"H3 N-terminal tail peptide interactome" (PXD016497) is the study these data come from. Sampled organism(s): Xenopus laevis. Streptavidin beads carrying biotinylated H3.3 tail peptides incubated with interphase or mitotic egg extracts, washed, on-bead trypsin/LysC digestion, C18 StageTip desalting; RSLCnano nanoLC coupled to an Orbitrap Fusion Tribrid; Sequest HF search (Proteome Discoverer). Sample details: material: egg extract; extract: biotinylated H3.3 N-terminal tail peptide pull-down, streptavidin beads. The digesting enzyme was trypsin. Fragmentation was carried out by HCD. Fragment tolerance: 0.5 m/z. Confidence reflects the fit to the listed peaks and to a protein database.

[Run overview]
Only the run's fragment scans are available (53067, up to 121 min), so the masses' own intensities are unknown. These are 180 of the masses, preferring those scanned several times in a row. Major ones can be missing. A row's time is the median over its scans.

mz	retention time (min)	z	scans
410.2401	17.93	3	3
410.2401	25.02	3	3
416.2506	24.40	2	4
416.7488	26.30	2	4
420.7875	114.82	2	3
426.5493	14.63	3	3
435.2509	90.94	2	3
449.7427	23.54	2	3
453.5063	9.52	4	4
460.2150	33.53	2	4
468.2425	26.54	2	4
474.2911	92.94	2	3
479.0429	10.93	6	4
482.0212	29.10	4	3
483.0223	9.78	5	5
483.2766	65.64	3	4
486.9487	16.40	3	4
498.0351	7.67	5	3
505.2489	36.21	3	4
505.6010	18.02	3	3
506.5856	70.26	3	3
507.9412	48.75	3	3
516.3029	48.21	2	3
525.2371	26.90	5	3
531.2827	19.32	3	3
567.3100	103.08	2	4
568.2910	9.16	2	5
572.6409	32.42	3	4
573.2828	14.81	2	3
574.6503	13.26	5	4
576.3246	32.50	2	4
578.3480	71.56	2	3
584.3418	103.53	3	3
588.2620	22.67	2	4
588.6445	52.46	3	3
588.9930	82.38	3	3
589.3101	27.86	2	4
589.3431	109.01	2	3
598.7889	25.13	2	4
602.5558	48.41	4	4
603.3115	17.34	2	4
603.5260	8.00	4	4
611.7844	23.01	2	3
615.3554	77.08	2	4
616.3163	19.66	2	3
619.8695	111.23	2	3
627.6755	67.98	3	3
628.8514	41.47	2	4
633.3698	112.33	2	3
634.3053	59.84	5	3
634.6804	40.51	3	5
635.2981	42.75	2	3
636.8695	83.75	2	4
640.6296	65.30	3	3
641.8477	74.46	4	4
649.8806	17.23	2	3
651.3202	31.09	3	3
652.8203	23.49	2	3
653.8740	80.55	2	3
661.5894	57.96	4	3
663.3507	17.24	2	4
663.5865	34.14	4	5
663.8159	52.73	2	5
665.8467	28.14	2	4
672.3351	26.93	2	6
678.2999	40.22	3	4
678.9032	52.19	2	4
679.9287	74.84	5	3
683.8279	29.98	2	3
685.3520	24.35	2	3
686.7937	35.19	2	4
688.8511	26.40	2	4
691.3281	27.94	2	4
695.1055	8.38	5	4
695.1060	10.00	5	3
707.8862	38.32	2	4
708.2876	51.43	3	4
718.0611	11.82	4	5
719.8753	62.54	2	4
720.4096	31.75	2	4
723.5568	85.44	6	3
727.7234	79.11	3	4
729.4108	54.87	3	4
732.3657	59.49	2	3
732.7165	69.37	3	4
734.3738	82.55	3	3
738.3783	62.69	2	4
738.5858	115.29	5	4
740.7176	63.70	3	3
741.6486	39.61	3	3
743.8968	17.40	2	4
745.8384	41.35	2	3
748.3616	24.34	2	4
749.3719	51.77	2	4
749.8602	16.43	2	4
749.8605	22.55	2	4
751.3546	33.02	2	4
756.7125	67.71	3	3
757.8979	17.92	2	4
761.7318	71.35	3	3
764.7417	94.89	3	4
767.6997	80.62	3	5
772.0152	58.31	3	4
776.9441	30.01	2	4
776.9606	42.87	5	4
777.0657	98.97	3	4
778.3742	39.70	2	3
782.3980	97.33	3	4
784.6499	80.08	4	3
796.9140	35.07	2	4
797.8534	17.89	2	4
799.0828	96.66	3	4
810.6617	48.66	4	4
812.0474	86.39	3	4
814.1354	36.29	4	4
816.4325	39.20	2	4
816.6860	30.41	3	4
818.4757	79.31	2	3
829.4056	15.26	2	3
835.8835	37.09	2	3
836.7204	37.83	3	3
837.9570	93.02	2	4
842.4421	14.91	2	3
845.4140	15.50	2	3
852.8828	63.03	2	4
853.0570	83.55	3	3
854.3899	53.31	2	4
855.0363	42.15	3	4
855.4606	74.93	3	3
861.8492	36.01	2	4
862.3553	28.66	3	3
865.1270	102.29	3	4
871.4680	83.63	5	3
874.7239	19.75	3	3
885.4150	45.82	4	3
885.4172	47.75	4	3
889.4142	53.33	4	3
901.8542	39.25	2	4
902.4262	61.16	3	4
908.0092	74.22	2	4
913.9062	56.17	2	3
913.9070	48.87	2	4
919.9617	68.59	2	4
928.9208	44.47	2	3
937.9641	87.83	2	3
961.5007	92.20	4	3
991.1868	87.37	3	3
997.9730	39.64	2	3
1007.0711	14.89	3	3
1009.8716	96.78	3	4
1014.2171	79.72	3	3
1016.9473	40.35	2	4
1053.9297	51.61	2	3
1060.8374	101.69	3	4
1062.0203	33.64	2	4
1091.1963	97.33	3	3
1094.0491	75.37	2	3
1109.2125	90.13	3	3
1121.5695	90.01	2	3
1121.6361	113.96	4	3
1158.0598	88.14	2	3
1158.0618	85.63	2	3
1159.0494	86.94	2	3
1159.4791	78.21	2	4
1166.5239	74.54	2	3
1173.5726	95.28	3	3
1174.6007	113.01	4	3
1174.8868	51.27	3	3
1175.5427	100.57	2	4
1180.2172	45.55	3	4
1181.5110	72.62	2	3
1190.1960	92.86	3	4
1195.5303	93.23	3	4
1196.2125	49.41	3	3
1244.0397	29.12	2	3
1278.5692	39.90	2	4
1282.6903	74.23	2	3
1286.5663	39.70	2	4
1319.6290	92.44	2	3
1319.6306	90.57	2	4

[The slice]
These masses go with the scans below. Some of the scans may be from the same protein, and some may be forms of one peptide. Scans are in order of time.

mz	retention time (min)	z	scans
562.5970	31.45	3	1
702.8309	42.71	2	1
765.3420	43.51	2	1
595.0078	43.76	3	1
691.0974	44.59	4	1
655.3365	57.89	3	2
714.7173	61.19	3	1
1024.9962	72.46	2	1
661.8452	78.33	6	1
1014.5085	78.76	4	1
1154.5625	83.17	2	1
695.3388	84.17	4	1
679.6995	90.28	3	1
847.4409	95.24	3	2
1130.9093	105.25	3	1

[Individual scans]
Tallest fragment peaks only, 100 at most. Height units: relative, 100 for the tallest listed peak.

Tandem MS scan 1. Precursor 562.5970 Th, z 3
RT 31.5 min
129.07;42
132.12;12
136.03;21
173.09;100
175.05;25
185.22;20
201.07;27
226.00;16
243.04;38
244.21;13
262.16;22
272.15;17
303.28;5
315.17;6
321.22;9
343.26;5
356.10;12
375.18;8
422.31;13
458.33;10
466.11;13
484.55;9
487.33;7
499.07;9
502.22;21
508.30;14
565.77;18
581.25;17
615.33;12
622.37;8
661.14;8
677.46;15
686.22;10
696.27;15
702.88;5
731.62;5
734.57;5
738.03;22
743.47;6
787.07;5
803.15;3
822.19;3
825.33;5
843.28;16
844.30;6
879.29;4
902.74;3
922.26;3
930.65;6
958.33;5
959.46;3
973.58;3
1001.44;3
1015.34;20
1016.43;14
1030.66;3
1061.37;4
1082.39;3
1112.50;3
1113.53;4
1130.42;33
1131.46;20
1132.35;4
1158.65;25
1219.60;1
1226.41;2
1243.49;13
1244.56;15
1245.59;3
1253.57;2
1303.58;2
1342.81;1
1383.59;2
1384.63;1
Fragment annotation: 175.05 y1 +R, 303.28 y2 +K, 466.11 y3 +Y, 581.25 y4 +D, 696.27 y5 +D, 958.33 y7 +DF, 1015.34 y8 +G, 508.30 y8^2+, 1130.42 y9 +D, 565.77 y9^2+, 1243.49 y10 +I, 622.37 y10^2+, 686.22 y11^2+ +Q, 743.47 y12^2+ +N, 201.07 b2 +TV, 315.17 b3 +N, 1383.59 b12, 1112.50 y9-H2O, 677.46 y11-H2O^2+, 173.09 a2, 356.10 b7-H2O^2+ or b7-NH3^2+, 422.31 b8^2+ or y6^2+, 843.28 b8 or y6, 136.03 Y immonium, 959.46 y7 isotope, 1016.43 y8 isotope, 1131.46 y9 isotope, 1384.63 b12 isotope
Ranked matches:
  TVNQIDGDFDDYKR, probability 0.99

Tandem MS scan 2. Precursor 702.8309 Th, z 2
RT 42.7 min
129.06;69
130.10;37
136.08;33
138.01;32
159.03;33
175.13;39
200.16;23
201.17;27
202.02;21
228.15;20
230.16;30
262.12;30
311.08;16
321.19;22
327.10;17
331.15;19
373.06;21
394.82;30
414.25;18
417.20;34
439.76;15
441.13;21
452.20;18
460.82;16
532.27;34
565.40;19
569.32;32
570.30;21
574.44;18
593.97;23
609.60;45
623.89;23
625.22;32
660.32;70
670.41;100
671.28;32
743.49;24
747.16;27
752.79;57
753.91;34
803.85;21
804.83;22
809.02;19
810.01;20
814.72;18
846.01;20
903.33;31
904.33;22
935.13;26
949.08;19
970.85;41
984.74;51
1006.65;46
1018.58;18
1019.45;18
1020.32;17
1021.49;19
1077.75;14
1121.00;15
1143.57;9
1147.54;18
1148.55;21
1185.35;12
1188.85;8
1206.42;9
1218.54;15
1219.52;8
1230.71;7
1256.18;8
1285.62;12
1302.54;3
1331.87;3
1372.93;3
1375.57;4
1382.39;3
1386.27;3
Fragment annotation: 175.13 y1 +R, 417.20 y3 +LE, 532.27 y4 +D, 660.32 y5 +K, 331.15 y5^2+, 903.33 y7 +GW, 452.20 y7^2+, 1018.58 y8 +D, 1147.54 y9 +E, 574.44 y9^2+, 1218.54 y10 +A, 565.40 y9-H2O^2+, 230.16 a2, 904.33 y7 isotope, 1219.52 y10 isotope
Ranked matches:
  WAEDGWKDLER, probability 0.99

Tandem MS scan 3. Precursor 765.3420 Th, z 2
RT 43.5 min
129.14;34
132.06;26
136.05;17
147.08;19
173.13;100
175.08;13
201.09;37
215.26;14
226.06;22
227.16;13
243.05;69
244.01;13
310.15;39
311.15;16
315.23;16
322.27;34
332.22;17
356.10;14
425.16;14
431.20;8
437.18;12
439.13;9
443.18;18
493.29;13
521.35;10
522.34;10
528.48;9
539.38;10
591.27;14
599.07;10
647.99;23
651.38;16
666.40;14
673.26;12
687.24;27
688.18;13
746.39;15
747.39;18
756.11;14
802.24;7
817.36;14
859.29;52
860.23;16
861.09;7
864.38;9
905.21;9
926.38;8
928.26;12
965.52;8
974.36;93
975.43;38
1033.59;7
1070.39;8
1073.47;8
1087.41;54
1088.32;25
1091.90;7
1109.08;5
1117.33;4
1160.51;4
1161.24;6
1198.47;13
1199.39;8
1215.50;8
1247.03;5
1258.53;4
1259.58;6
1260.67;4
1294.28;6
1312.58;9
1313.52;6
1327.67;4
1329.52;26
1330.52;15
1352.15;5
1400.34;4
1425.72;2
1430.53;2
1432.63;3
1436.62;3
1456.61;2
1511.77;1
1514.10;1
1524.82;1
Against scan 1, this peptide measures about 156.10 Da lighter. The peaks in common include scan 1's b2 and b3. Moved by the same mass: scan 1's y2 to 147.08 (y1 here), y3 to 310.15 (y2 here), y7 to 802.24 (y6 here), y8 to 859.29 (y7 here), y9 to 974.36 (y8 here).
Fragment annotation: 147.08 y1 +K, 310.15 y2 +Y, 687.24 y5 +FDD, 802.24 y6 +D, 859.29 y7 +G, 974.36 y8 +D, 1087.41 y9 +I, 1215.50 y10 +Q, 1329.52 y11 +N, 201.09 b2 +TV, 315.23 b3 +N, 443.18 b4 +Q, 129.14 y1-H2O, 1070.39 y9-NH3, 1198.47 y10-NH3, 1312.58 y11-NH3, 539.38 b5-NH3, 173.13 a2, 425.16 y3 or b4-H2O, 756.11 prec-H2O^2+, 136.05 Y immonium, 688.18 y5 isotope, 860.23 y7 isotope, 975.43 y8 isotope, 1088.32 y9 isotope, 1199.39 y10-NH3 isotope, 1313.52 y11-NH3 isotope, 1330.52 y11 isotope
Ranked matches:
  TVNQIDGDFDDYK, probability 0.99

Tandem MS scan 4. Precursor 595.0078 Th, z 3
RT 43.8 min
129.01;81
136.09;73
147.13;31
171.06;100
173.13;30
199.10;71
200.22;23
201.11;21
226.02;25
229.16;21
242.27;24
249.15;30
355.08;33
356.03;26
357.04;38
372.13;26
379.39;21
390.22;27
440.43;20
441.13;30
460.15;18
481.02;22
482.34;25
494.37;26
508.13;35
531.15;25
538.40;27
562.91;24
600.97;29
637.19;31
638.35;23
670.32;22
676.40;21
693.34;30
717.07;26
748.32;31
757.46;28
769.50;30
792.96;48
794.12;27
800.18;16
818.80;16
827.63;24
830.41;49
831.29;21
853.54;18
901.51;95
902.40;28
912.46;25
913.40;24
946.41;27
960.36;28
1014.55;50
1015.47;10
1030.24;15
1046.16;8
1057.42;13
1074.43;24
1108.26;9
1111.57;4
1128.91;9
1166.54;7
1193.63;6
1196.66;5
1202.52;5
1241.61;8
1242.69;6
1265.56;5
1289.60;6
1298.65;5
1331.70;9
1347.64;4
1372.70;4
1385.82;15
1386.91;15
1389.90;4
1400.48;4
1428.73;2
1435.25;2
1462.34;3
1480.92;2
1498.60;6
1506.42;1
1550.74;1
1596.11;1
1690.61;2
Fragment annotation: 147.13 y1 +K, 830.41 y8, 901.51 y9 +A, 1014.55 y10 +I, 508.13 y10^2+, 1241.61 y12 +NI, 1298.65 y13 +G, 1385.82 y14 +S, 693.34 y14^2+, 757.46 y15^2+ +Q, 792.96 y16^2+ +A, 199.10 b2 +VV, 769.50 b8, 818.80 b17^2+, 129.01 y1-H2O, 171.06 a2, 831.29 y8 isotope, 902.40 y9 isotope, 1015.47 y10 isotope, 1242.69 y12 isotope, 1386.91 y14 isotope
Ranked matches:
  VVAQSGNIIAGIANEAKK, probability 0.98

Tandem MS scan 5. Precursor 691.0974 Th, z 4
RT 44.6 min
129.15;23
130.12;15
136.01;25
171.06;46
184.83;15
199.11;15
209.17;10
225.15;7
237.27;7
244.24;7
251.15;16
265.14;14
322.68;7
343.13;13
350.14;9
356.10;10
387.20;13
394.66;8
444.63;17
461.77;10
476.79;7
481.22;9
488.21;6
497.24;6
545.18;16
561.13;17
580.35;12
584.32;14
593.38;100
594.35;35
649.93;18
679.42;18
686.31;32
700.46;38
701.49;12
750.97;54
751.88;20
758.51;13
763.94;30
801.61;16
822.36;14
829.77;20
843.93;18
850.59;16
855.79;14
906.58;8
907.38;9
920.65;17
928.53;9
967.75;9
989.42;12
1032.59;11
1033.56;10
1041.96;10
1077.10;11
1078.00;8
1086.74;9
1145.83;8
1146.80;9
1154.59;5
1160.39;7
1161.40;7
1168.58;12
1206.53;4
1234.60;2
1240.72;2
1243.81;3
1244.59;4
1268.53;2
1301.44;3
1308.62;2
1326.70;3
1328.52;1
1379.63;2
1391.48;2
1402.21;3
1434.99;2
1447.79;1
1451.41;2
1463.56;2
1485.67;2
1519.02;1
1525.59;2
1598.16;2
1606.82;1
Fragment annotation: 265.14 y4^2+, 322.68 y5^2+ +D, 387.20 y6^2+ +E, 444.63 y7^2+ +D, 488.21 y8^2+ +S, 593.38 y10^2+ +PI, 649.93 y11^2+ +L, 700.46 y12^2+ +T, 750.97 y13^2+ +T, 801.61 y14^2+ +T, 829.77 y15^2+ +G, 1041.96 y18^2+ +FYN, 199.11 b2 +VV, 679.42 b7, 989.42 b9 +FY, 1160.39 b11 +NG, 1463.56 b14 +TTT, 1168.58 y10-NH3, 763.94 y20-H2O^3+, 1244.59 b12-NH3, 928.53 b18-H2O^2+, 171.06 a2, 356.10 y3-NH3 or a4, 136.01 Y immonium
Ranked matches:
  VVNAAHSFYNGTTTLPISDEDRTPR, probability 0.99

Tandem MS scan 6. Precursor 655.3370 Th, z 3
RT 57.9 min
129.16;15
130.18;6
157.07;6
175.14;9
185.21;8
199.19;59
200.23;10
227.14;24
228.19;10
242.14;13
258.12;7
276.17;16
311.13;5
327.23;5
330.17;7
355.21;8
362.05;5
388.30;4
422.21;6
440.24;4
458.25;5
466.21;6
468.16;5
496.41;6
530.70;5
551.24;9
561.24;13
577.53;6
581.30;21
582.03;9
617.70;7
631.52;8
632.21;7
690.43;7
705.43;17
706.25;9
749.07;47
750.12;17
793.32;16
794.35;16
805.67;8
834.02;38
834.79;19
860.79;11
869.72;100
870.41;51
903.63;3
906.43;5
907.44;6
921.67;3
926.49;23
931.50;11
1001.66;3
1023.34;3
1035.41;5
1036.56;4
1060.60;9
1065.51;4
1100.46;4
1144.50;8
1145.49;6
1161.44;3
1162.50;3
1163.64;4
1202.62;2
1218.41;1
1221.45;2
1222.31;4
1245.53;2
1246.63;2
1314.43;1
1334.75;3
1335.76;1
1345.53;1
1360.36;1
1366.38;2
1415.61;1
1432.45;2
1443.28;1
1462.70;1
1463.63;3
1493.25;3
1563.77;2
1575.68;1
Fragment annotation: 175.14 y1 +R, 276.17 y2 +T, 561.24 y4 +RE, 1161.44 y9, 631.52 y10^2+ +T, 705.43 y11^2+ +F, 749.07 y12^2+ +S, 805.67 y13^2+ +L, 834.02 y14^2+ +G, 869.72 y15^2+ +A, 227.14 b2 +IL, 355.21 b4 +AG, 157.07 y1-H2O, 258.12 y2-H2O, 1144.50 y9-NH3, 199.19 a2, 327.23 a4, 581.30 y9^2+ or b11^2+, 860.79 y15-H2O^2+ or y15-NH3^2+, 1145.49 y9-NH3 isotope
Ranked matches:
  ILAGLSFTPEMQDRETR, probability 0.99

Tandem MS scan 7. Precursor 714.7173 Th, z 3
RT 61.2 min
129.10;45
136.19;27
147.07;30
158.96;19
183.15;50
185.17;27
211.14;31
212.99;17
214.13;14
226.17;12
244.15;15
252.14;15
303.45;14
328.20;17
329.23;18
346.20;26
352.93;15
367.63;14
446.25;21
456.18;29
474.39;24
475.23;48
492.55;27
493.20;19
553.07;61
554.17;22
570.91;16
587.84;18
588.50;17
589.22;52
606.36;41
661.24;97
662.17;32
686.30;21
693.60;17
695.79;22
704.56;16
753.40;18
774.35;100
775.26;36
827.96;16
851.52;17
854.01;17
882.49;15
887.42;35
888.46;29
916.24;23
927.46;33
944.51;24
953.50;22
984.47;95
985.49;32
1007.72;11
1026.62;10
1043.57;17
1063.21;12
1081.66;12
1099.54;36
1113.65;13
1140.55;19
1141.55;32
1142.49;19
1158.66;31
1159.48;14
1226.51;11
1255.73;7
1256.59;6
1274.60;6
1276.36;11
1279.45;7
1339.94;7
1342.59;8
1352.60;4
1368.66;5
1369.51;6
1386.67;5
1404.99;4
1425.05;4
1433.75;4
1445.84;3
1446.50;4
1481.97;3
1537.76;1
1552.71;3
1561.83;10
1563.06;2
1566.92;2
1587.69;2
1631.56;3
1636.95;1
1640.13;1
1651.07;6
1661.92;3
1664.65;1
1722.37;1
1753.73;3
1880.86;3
Fragment annotation: 147.07 y1 +K, 346.20 y3 +QA, 475.23 y4 +E, 661.24 y5 +W, 774.35 y6 +I, 984.47 y8 +PI, 493.20 y8^2+, 1099.54 y9 +D, 1342.59 y12 +SGV, 1007.72 y18^2+, 606.36 b5, 944.51 b9, 1043.57 b10 +V, 1158.66 b11 +D, 1368.66 b13 +PI, 1481.97 b14 +I, 129.10 y1-H2O, 328.20 y3-H2O, 329.23 y3-NH3, 686.30 b6-NH3, 1140.55 b11-H2O, 570.91 b11-H2O^2+, 887.42 y7 or b8, 158.96 W immonium, 662.17 y5 isotope, 775.26 y6 isotope, 985.49 y8 isotope, 1159.48 b11 isotope, 1369.51 b13 isotope
Ranked matches:
  QLIHNPPSGVDPIIWEQAK, probability 0.99

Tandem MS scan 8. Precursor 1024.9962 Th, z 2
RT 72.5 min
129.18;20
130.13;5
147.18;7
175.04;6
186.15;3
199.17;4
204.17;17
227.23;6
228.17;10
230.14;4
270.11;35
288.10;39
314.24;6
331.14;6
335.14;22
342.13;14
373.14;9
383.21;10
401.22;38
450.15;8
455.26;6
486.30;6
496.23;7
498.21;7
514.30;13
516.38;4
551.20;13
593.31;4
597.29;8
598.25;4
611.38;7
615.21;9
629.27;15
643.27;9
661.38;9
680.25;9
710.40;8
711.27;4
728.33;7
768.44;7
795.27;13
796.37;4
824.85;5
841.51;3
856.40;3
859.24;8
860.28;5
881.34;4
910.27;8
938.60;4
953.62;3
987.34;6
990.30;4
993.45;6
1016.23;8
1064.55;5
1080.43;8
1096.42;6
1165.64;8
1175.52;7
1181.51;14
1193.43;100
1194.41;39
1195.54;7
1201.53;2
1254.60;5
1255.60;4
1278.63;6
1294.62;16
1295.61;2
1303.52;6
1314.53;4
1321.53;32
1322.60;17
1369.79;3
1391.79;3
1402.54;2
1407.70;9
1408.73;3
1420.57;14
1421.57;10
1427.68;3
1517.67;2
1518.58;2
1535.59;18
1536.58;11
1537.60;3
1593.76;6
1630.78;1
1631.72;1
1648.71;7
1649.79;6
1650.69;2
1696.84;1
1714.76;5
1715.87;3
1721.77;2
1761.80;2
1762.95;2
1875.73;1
Fragment annotation: 204.17 y2 +GK, 335.14 y3 +M, 450.15 y4 +D, 551.20 y5 +T, 680.25 y6 +E, 795.27 y7 +D, 910.27 y8 +D, 1096.42 y9 +W, 1193.43 y10 +P, 597.29 y10^2+, 1321.53 y11 +K, 661.38 y11^2+, 1420.57 y12 +V, 1535.59 y13 +D, 768.44 y13^2+, 1648.71 y14 +L, 824.85 y14^2+, 1761.80 y15 +L, 881.34 y15^2+, 175.04 b2 +SS, 288.10 b3 +I, 401.22 b4 +L, 514.30 b5 +L, 629.27 b6 +D, 728.33 b7 +V, 856.40 b8 +K, 953.62 b9 +P, 1254.60 b11 +WD, 1369.79 b12 +D, 1714.76 b15 +ETD, 129.18 y1-H2O, 186.15 y2-H2O, 1175.52 y10-H2O, 1303.52 y11-H2O, 1402.54 y12-H2O, 1517.67 y13-H2O, 1630.78 y14-H2O, 270.11 b3-H2O, 383.21 b4-H2O, 496.23 b5-H2O, 611.38 b6-H2O, 710.40 b7-H2O, 1696.84 b15-H2O, 373.14 a4, 486.30 a5, 711.27 b7-H2O isotope, 796.37 y7 isotope, 1194.41 y10 isotope, 1255.60 b11 isotope, 1322.60 y11 isotope, 1421.57 y12 isotope, 1536.58 y13 isotope, 1649.79 y14 isotope, 1715.87 b15 isotope, 1762.95 y15 isotope
Ranked matches:
  SSILLDVKPWDDETDMGK, probability 0.99

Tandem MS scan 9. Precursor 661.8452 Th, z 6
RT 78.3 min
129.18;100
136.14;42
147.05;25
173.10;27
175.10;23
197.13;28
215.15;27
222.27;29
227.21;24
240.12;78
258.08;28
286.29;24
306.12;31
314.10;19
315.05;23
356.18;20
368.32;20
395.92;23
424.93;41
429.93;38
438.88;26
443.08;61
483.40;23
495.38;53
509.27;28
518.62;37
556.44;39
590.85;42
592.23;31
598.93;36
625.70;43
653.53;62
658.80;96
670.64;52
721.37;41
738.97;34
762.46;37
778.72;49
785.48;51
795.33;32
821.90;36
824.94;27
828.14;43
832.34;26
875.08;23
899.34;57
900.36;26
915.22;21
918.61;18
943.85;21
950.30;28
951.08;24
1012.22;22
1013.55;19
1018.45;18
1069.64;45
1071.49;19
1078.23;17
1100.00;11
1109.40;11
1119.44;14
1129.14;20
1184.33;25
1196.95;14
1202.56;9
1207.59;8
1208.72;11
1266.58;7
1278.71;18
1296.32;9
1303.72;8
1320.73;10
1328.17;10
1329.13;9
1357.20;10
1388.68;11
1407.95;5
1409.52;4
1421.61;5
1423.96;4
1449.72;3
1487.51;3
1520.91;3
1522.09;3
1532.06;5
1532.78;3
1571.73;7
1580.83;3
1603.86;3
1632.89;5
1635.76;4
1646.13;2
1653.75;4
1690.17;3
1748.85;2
Fragment annotation: 175.10 y1 +R, 306.12 y2 +M, 443.08 y3 +H, 222.27 y3^2+, 556.44 y4 +L, 670.64 y5 +N, 785.48 y6 +D, 899.34 y7 +N, 1069.64 y9 +GL, 1202.56 y20^2+, 1266.58 y21^2+ +K, 286.29 b5^2+, 1320.73 b12, 762.46 b20^3+, 368.32 b3-NH3, 1303.72 b12-NH3, 658.80 prec-H2O^6+, 900.36 y7 isotope
Ranked matches:
  QQQEGVSHLISIIKDNHEDIKLIEQGLNDNLHMR isolated at M+1, probability 0.90

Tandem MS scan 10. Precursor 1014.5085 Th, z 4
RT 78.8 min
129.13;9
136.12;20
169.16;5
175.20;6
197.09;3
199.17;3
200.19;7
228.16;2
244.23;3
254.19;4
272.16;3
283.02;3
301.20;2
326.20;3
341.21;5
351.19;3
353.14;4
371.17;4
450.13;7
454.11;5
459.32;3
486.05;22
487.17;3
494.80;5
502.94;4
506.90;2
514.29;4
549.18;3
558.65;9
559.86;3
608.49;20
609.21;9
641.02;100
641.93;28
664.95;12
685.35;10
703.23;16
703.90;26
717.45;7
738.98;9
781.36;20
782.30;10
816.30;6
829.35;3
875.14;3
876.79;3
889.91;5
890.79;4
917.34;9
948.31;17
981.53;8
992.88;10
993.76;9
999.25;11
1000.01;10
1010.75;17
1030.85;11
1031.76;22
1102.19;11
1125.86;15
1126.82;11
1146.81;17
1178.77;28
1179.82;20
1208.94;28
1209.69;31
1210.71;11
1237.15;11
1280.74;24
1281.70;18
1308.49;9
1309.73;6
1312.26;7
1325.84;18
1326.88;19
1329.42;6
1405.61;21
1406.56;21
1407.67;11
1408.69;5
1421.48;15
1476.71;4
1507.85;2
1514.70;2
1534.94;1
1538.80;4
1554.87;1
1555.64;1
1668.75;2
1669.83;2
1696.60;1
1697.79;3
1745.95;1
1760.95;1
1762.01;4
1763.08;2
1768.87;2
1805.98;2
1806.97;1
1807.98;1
Fragment annotation: 175.20 y1 +R, 272.16 y2 +P, 244.23 y4^2+ +SK, 514.29 b5, 829.35 b8 +VSE, 992.88 b18^2+, 1308.49 b24^2+, 254.19 y2-H2O, 1762.01 y32-H2O^2+, 301.20 a3, 981.53 b10-H2O or y26^3+
Ranked matches:
  ATRANVSEAVIEPQ[Deamidated]LQFQESCEIAETEVPEVPASKPR isolated at M+1, probability 0.15
  ATRANVSEAVIEPQLQFQ[Deamidated]ESCEIAETEVPEVPASKPR isolated at M+1, probability 0.10
  ATRANVSEAVIEPQLQ[Deamidated]FQESCEIAETEVPEVPASKPR isolated at M+1, probability 0.10

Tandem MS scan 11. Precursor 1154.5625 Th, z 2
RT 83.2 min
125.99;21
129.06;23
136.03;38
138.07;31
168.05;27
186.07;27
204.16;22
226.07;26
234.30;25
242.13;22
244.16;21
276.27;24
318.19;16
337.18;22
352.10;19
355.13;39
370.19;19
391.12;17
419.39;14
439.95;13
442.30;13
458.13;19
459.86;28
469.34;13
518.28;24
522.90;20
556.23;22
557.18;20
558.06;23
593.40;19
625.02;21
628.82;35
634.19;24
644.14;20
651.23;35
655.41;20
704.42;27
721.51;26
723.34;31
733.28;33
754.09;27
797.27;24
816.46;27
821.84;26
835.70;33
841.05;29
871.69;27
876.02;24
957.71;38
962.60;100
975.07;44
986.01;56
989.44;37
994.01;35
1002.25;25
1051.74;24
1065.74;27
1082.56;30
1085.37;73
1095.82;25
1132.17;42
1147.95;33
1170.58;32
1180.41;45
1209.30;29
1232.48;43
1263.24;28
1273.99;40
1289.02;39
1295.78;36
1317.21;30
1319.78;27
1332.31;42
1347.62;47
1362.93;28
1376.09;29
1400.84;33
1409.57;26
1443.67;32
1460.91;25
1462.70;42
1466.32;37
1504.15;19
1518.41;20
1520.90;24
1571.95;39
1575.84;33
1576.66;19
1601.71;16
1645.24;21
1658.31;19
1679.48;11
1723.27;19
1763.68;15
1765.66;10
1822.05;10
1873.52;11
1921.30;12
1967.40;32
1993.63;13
Fragment annotation: 518.28 y4, 989.44 y9, 1232.48 y11 +DK, 1347.62 y12 +D, 1575.84 y14 +VE, 242.13 b2 +LQ, 355.13 b3 +I, 634.19 b5 +QC[Trioxidation], 733.28 b6 +V, 129.06 y1-H2O, 337.18 b3-H2O
Ranked matches:
  LQIQC[Trioxidation]VVEDDKVGTDVLEEK, probability 0.40

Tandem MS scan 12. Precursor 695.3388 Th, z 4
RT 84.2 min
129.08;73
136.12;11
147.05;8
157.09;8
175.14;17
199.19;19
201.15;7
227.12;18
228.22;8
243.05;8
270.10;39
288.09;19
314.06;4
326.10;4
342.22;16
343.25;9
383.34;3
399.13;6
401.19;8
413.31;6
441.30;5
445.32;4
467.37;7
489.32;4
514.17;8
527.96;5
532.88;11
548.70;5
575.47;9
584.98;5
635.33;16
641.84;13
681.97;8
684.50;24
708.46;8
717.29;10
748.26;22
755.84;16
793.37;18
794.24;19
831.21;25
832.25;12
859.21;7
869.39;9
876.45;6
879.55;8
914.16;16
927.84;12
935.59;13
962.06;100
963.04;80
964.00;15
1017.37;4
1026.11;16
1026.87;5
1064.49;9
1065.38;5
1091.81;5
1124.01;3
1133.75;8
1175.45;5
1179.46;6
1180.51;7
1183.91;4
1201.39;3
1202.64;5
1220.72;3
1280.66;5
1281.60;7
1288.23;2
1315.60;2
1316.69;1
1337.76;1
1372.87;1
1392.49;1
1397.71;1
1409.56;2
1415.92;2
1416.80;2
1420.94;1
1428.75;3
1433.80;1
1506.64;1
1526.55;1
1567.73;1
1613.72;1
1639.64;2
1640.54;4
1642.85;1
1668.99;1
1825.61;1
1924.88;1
Relative to scan 8, this peptide measures about 729.35 Da heavier. Recurring here: scan 8's b3, b4 and b5. Shifted by that mass, divided by the ion's charge: that scan's y3 to 1064.49 (y9 here), y4 to 1179.46 (y10 here), y5 to 1280.66 (y11 here), y8 to 1639.64 (y14 here), y10^2+ to 962.06 (y16^2+ here).
Fragment annotation: 635.33 y5, 748.26 y6 +L, 876.45 y7 +K, 467.37 y8^2+ +G, 1064.49 y9 +M, 532.88 y9^2+, 1179.46 y10 +D, 1280.66 y11 +T, 1639.64 y14 +DDE, 962.06 y16^2+ +PW, 641.84 y16^3+, 1026.11 y17^2+ +K, 684.50 y17^3+, 755.84 y19^3+ +DV, 793.37 y20^3+ +L, 831.21 y21^3+ +L, 288.09 b3 +SSI, 401.19 b4 +L, 514.17 b5 +L, 489.32 y4-NH3, 1124.01 y19-H2O^2+, 1180.51 y20-H2O^2+, 270.10 b3-H2O, 383.34 b4-H2O, 935.59 b9-H2O, 147.05 a2, 157.09 b2-H2O or y1-H2O, 175.14 y1 or b2, 1065.38 y9 isotope
Ranked matches:
  SSILLDVKPWDDETDMGKLEECVR, probability 0.99

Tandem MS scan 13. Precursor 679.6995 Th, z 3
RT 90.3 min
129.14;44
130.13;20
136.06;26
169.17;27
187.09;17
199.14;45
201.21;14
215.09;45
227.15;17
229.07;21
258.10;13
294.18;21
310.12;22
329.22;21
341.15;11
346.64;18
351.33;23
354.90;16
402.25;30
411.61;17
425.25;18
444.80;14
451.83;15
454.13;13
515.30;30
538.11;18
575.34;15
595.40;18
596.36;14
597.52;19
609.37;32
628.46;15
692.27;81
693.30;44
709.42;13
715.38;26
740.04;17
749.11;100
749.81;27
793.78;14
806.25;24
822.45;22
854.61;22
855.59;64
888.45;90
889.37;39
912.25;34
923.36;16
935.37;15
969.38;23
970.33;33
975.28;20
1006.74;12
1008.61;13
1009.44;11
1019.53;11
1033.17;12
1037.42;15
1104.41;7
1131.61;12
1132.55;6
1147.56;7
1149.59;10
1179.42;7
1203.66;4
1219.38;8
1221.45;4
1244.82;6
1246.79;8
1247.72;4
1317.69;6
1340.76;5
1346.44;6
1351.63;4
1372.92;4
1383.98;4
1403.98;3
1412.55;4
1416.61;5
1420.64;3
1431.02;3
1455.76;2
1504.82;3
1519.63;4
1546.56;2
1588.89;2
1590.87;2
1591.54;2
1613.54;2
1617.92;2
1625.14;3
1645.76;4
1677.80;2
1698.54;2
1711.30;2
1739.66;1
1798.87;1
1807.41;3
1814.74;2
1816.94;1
Fragment annotation: 294.18 y2 +FK, 351.33 y3 +G, 595.40 y5 +MI, 692.27 y6 +P, 346.64 y6^2+, 888.45 y8 +PV, 444.80 y8^2+, 749.11 y13^2+, 806.25 y14^2+ +D, 538.11 y14^3+, 912.25 y16^2+ +NP, 969.38 y17^2+ +D, 215.09 b2 +VD, 329.22 b3 +N, 923.36 b8, 1149.59 b10 +LI, 575.34 b10^2+, 1246.79 b11 +P, 129.14 y1-H2O, 740.04 y13-H2O^2+, 1131.61 b10-H2O, 187.09 a2, 693.30 y6 isotope, 889.37 y8 isotope, 1247.72 b11 isotope
Ranked matches:
  VDNPDPERLIPVPMIGFK, probability 0.99

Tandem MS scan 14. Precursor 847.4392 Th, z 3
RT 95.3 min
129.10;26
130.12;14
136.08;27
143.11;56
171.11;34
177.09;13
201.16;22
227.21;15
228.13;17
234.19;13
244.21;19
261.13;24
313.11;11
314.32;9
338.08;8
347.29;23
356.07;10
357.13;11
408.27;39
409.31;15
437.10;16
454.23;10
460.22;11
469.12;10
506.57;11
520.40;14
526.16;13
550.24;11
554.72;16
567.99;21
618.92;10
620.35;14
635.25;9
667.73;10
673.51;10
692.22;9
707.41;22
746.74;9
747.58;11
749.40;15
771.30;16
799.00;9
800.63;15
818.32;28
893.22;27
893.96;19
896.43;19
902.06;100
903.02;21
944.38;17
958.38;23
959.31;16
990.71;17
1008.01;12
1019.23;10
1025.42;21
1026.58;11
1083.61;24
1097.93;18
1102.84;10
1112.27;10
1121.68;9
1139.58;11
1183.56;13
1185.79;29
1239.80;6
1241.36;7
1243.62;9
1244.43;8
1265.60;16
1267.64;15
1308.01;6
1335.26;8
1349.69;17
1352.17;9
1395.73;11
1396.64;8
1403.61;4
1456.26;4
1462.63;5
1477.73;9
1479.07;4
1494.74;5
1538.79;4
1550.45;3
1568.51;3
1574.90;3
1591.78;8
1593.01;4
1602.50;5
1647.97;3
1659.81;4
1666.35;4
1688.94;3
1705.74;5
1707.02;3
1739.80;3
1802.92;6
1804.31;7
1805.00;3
Fragment annotation: 261.13 y2 +NK, 408.27 y3 +F, 620.35 y5 +LV, 707.41 y6 +S, 990.71 y9 +GLI, 1349.69 y12 +DED, 1477.73 y13 +K, 1591.78 y14 +N, 1705.74 y15 +N, 1802.92 y16 +P, 902.06 y16^2+, 958.38 y17^2+ +I, 1083.61 y19^2+ +SY, 1185.79 y21^2+ +GF, 171.11 b2 +AV, 228.13 b3 +G, 129.10 y1-H2O, 1574.90 y14-NH3, 1688.94 y15-NH3, 357.13 b4-H2O, 143.11 a2, 136.08 Y immonium
Ranked matches:
  AVGFSYIPNNKDEDGLISLVFNK, probability 0.99

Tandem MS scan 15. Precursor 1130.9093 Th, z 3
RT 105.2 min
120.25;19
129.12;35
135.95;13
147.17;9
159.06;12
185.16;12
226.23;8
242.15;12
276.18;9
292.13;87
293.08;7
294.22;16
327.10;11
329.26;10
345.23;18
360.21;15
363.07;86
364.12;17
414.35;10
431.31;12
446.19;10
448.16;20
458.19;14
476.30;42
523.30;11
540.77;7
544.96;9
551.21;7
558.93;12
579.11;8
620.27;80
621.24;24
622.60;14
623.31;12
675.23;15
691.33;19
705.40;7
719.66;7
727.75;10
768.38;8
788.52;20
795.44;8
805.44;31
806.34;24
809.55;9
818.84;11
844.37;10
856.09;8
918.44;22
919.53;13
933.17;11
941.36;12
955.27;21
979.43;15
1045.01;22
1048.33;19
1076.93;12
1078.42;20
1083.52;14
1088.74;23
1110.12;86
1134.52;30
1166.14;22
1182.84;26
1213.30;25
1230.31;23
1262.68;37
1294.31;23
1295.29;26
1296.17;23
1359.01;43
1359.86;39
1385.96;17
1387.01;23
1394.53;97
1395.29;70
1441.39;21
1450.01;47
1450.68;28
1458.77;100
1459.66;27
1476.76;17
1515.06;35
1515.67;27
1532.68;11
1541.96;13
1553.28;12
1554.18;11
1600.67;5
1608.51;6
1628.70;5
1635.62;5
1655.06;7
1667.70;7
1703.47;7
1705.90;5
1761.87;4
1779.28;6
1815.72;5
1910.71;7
Fragment annotation: 147.17 y1 +K, 294.22 y2 +F, 523.30 y4 +TQ, 620.27 y5 +P, 691.33 y6 +A, 805.44 y7 +N, 918.44 y8 +L, 1134.52 y10 +SE, 1262.68 y11 +Q, 1476.76 y13 +TI, 1045.01 y18^2+, 1294.31 y22^2+, 1359.01 y23^2+ +E, 1394.53 y24^2+ +A, 1515.06 y26^2+ +IQ, 292.13 b3 +SGF, 363.07 b4 +A, 476.30 b5 +I, 675.23 b7 +QA, 129.12 y1-H2O, 276.18 y2-H2O, 458.19 b5-H2O, 364.12 b4 isotope, 621.24 y5 isotope, 919.53 y8 isotope
Ranked matches:
  SGFAIQAEEEQLRVQLDTIQSELNAPTQFK, probability 0.99

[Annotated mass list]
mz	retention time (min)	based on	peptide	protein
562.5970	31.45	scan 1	TVNQIDGDFDDYKR	abcf1.L
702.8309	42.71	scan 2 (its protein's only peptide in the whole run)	WAEDGWKDLER	parn (rests on one peptide)
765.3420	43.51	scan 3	TVNQIDGDFDDYK	abcf1.L
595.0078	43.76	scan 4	VVAQSGNIIAGIANEAKK	gmps.L
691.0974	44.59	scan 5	VVNAAHSFYNGTTTLPISDEDRTPR	gmps.L
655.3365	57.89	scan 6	ILAGLSFTPEMQDRETR	abcf1.L
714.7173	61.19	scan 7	QLIHNPPSGVDPIIWEQAK	a variant or close relative of nup54.S
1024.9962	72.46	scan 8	SSILLDVKPWDDETDMGK	eef1b
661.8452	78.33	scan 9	QQQEGVSHLISIIKDNHEDIKLIEQGLNDNLHMR isolated at M+1	nup54.S
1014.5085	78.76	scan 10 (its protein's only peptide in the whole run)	ATRANVSEAVIEPQ[Deamidated]LQFQESCEIAETEVPEVPASKPR isolated at M+1 (only a guess)	ahctf1, if the peptide is right (rests on one peptide)
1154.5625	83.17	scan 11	LQIQC[Trioxidation]VVEDDKVGTDVLEEK (only a guess)	eef1b, if the peptide is right
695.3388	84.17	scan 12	SSILLDVKPWDDETDMGKLEECVR	a variant or close relative of eef1b
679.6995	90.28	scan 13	VDNPDPERLIPVPMIGFK	nup54.S
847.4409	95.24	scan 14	AVGFSYIPNNKDEDGLISLVFNK	a variant or close relative of nup54.S
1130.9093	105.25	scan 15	SGFAIQAEEEQLRVQLDTIQSELNAPTQFK	nup54.S

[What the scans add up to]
- Scans 1, 3 and 6: 3 peptides of ATP-binding cassette sub-family F member 1 (abcf1.L, Q66J73). These scans cover residues 475-491 and 857-870 of its 888 residues.
- Scans 4 and 5: 2 peptides of GMP synthase [glutamine-hydrolyzing] (gmps.L, A0A1L8GAB6). These scans cover residues 232-249 and 362-386 of its 759 residues.
- Scans 7, 9, 13, 14 and 15: 5 peptides of 54 kDa nucleoporin (nup54.S, A0A8J1LKZ2) or of its close relatives.
- Scans 8 and 12: 2 peptides of Elongation factor 1-beta (eef1b, P30151) or of its close relatives. Scan 11 may belong here too.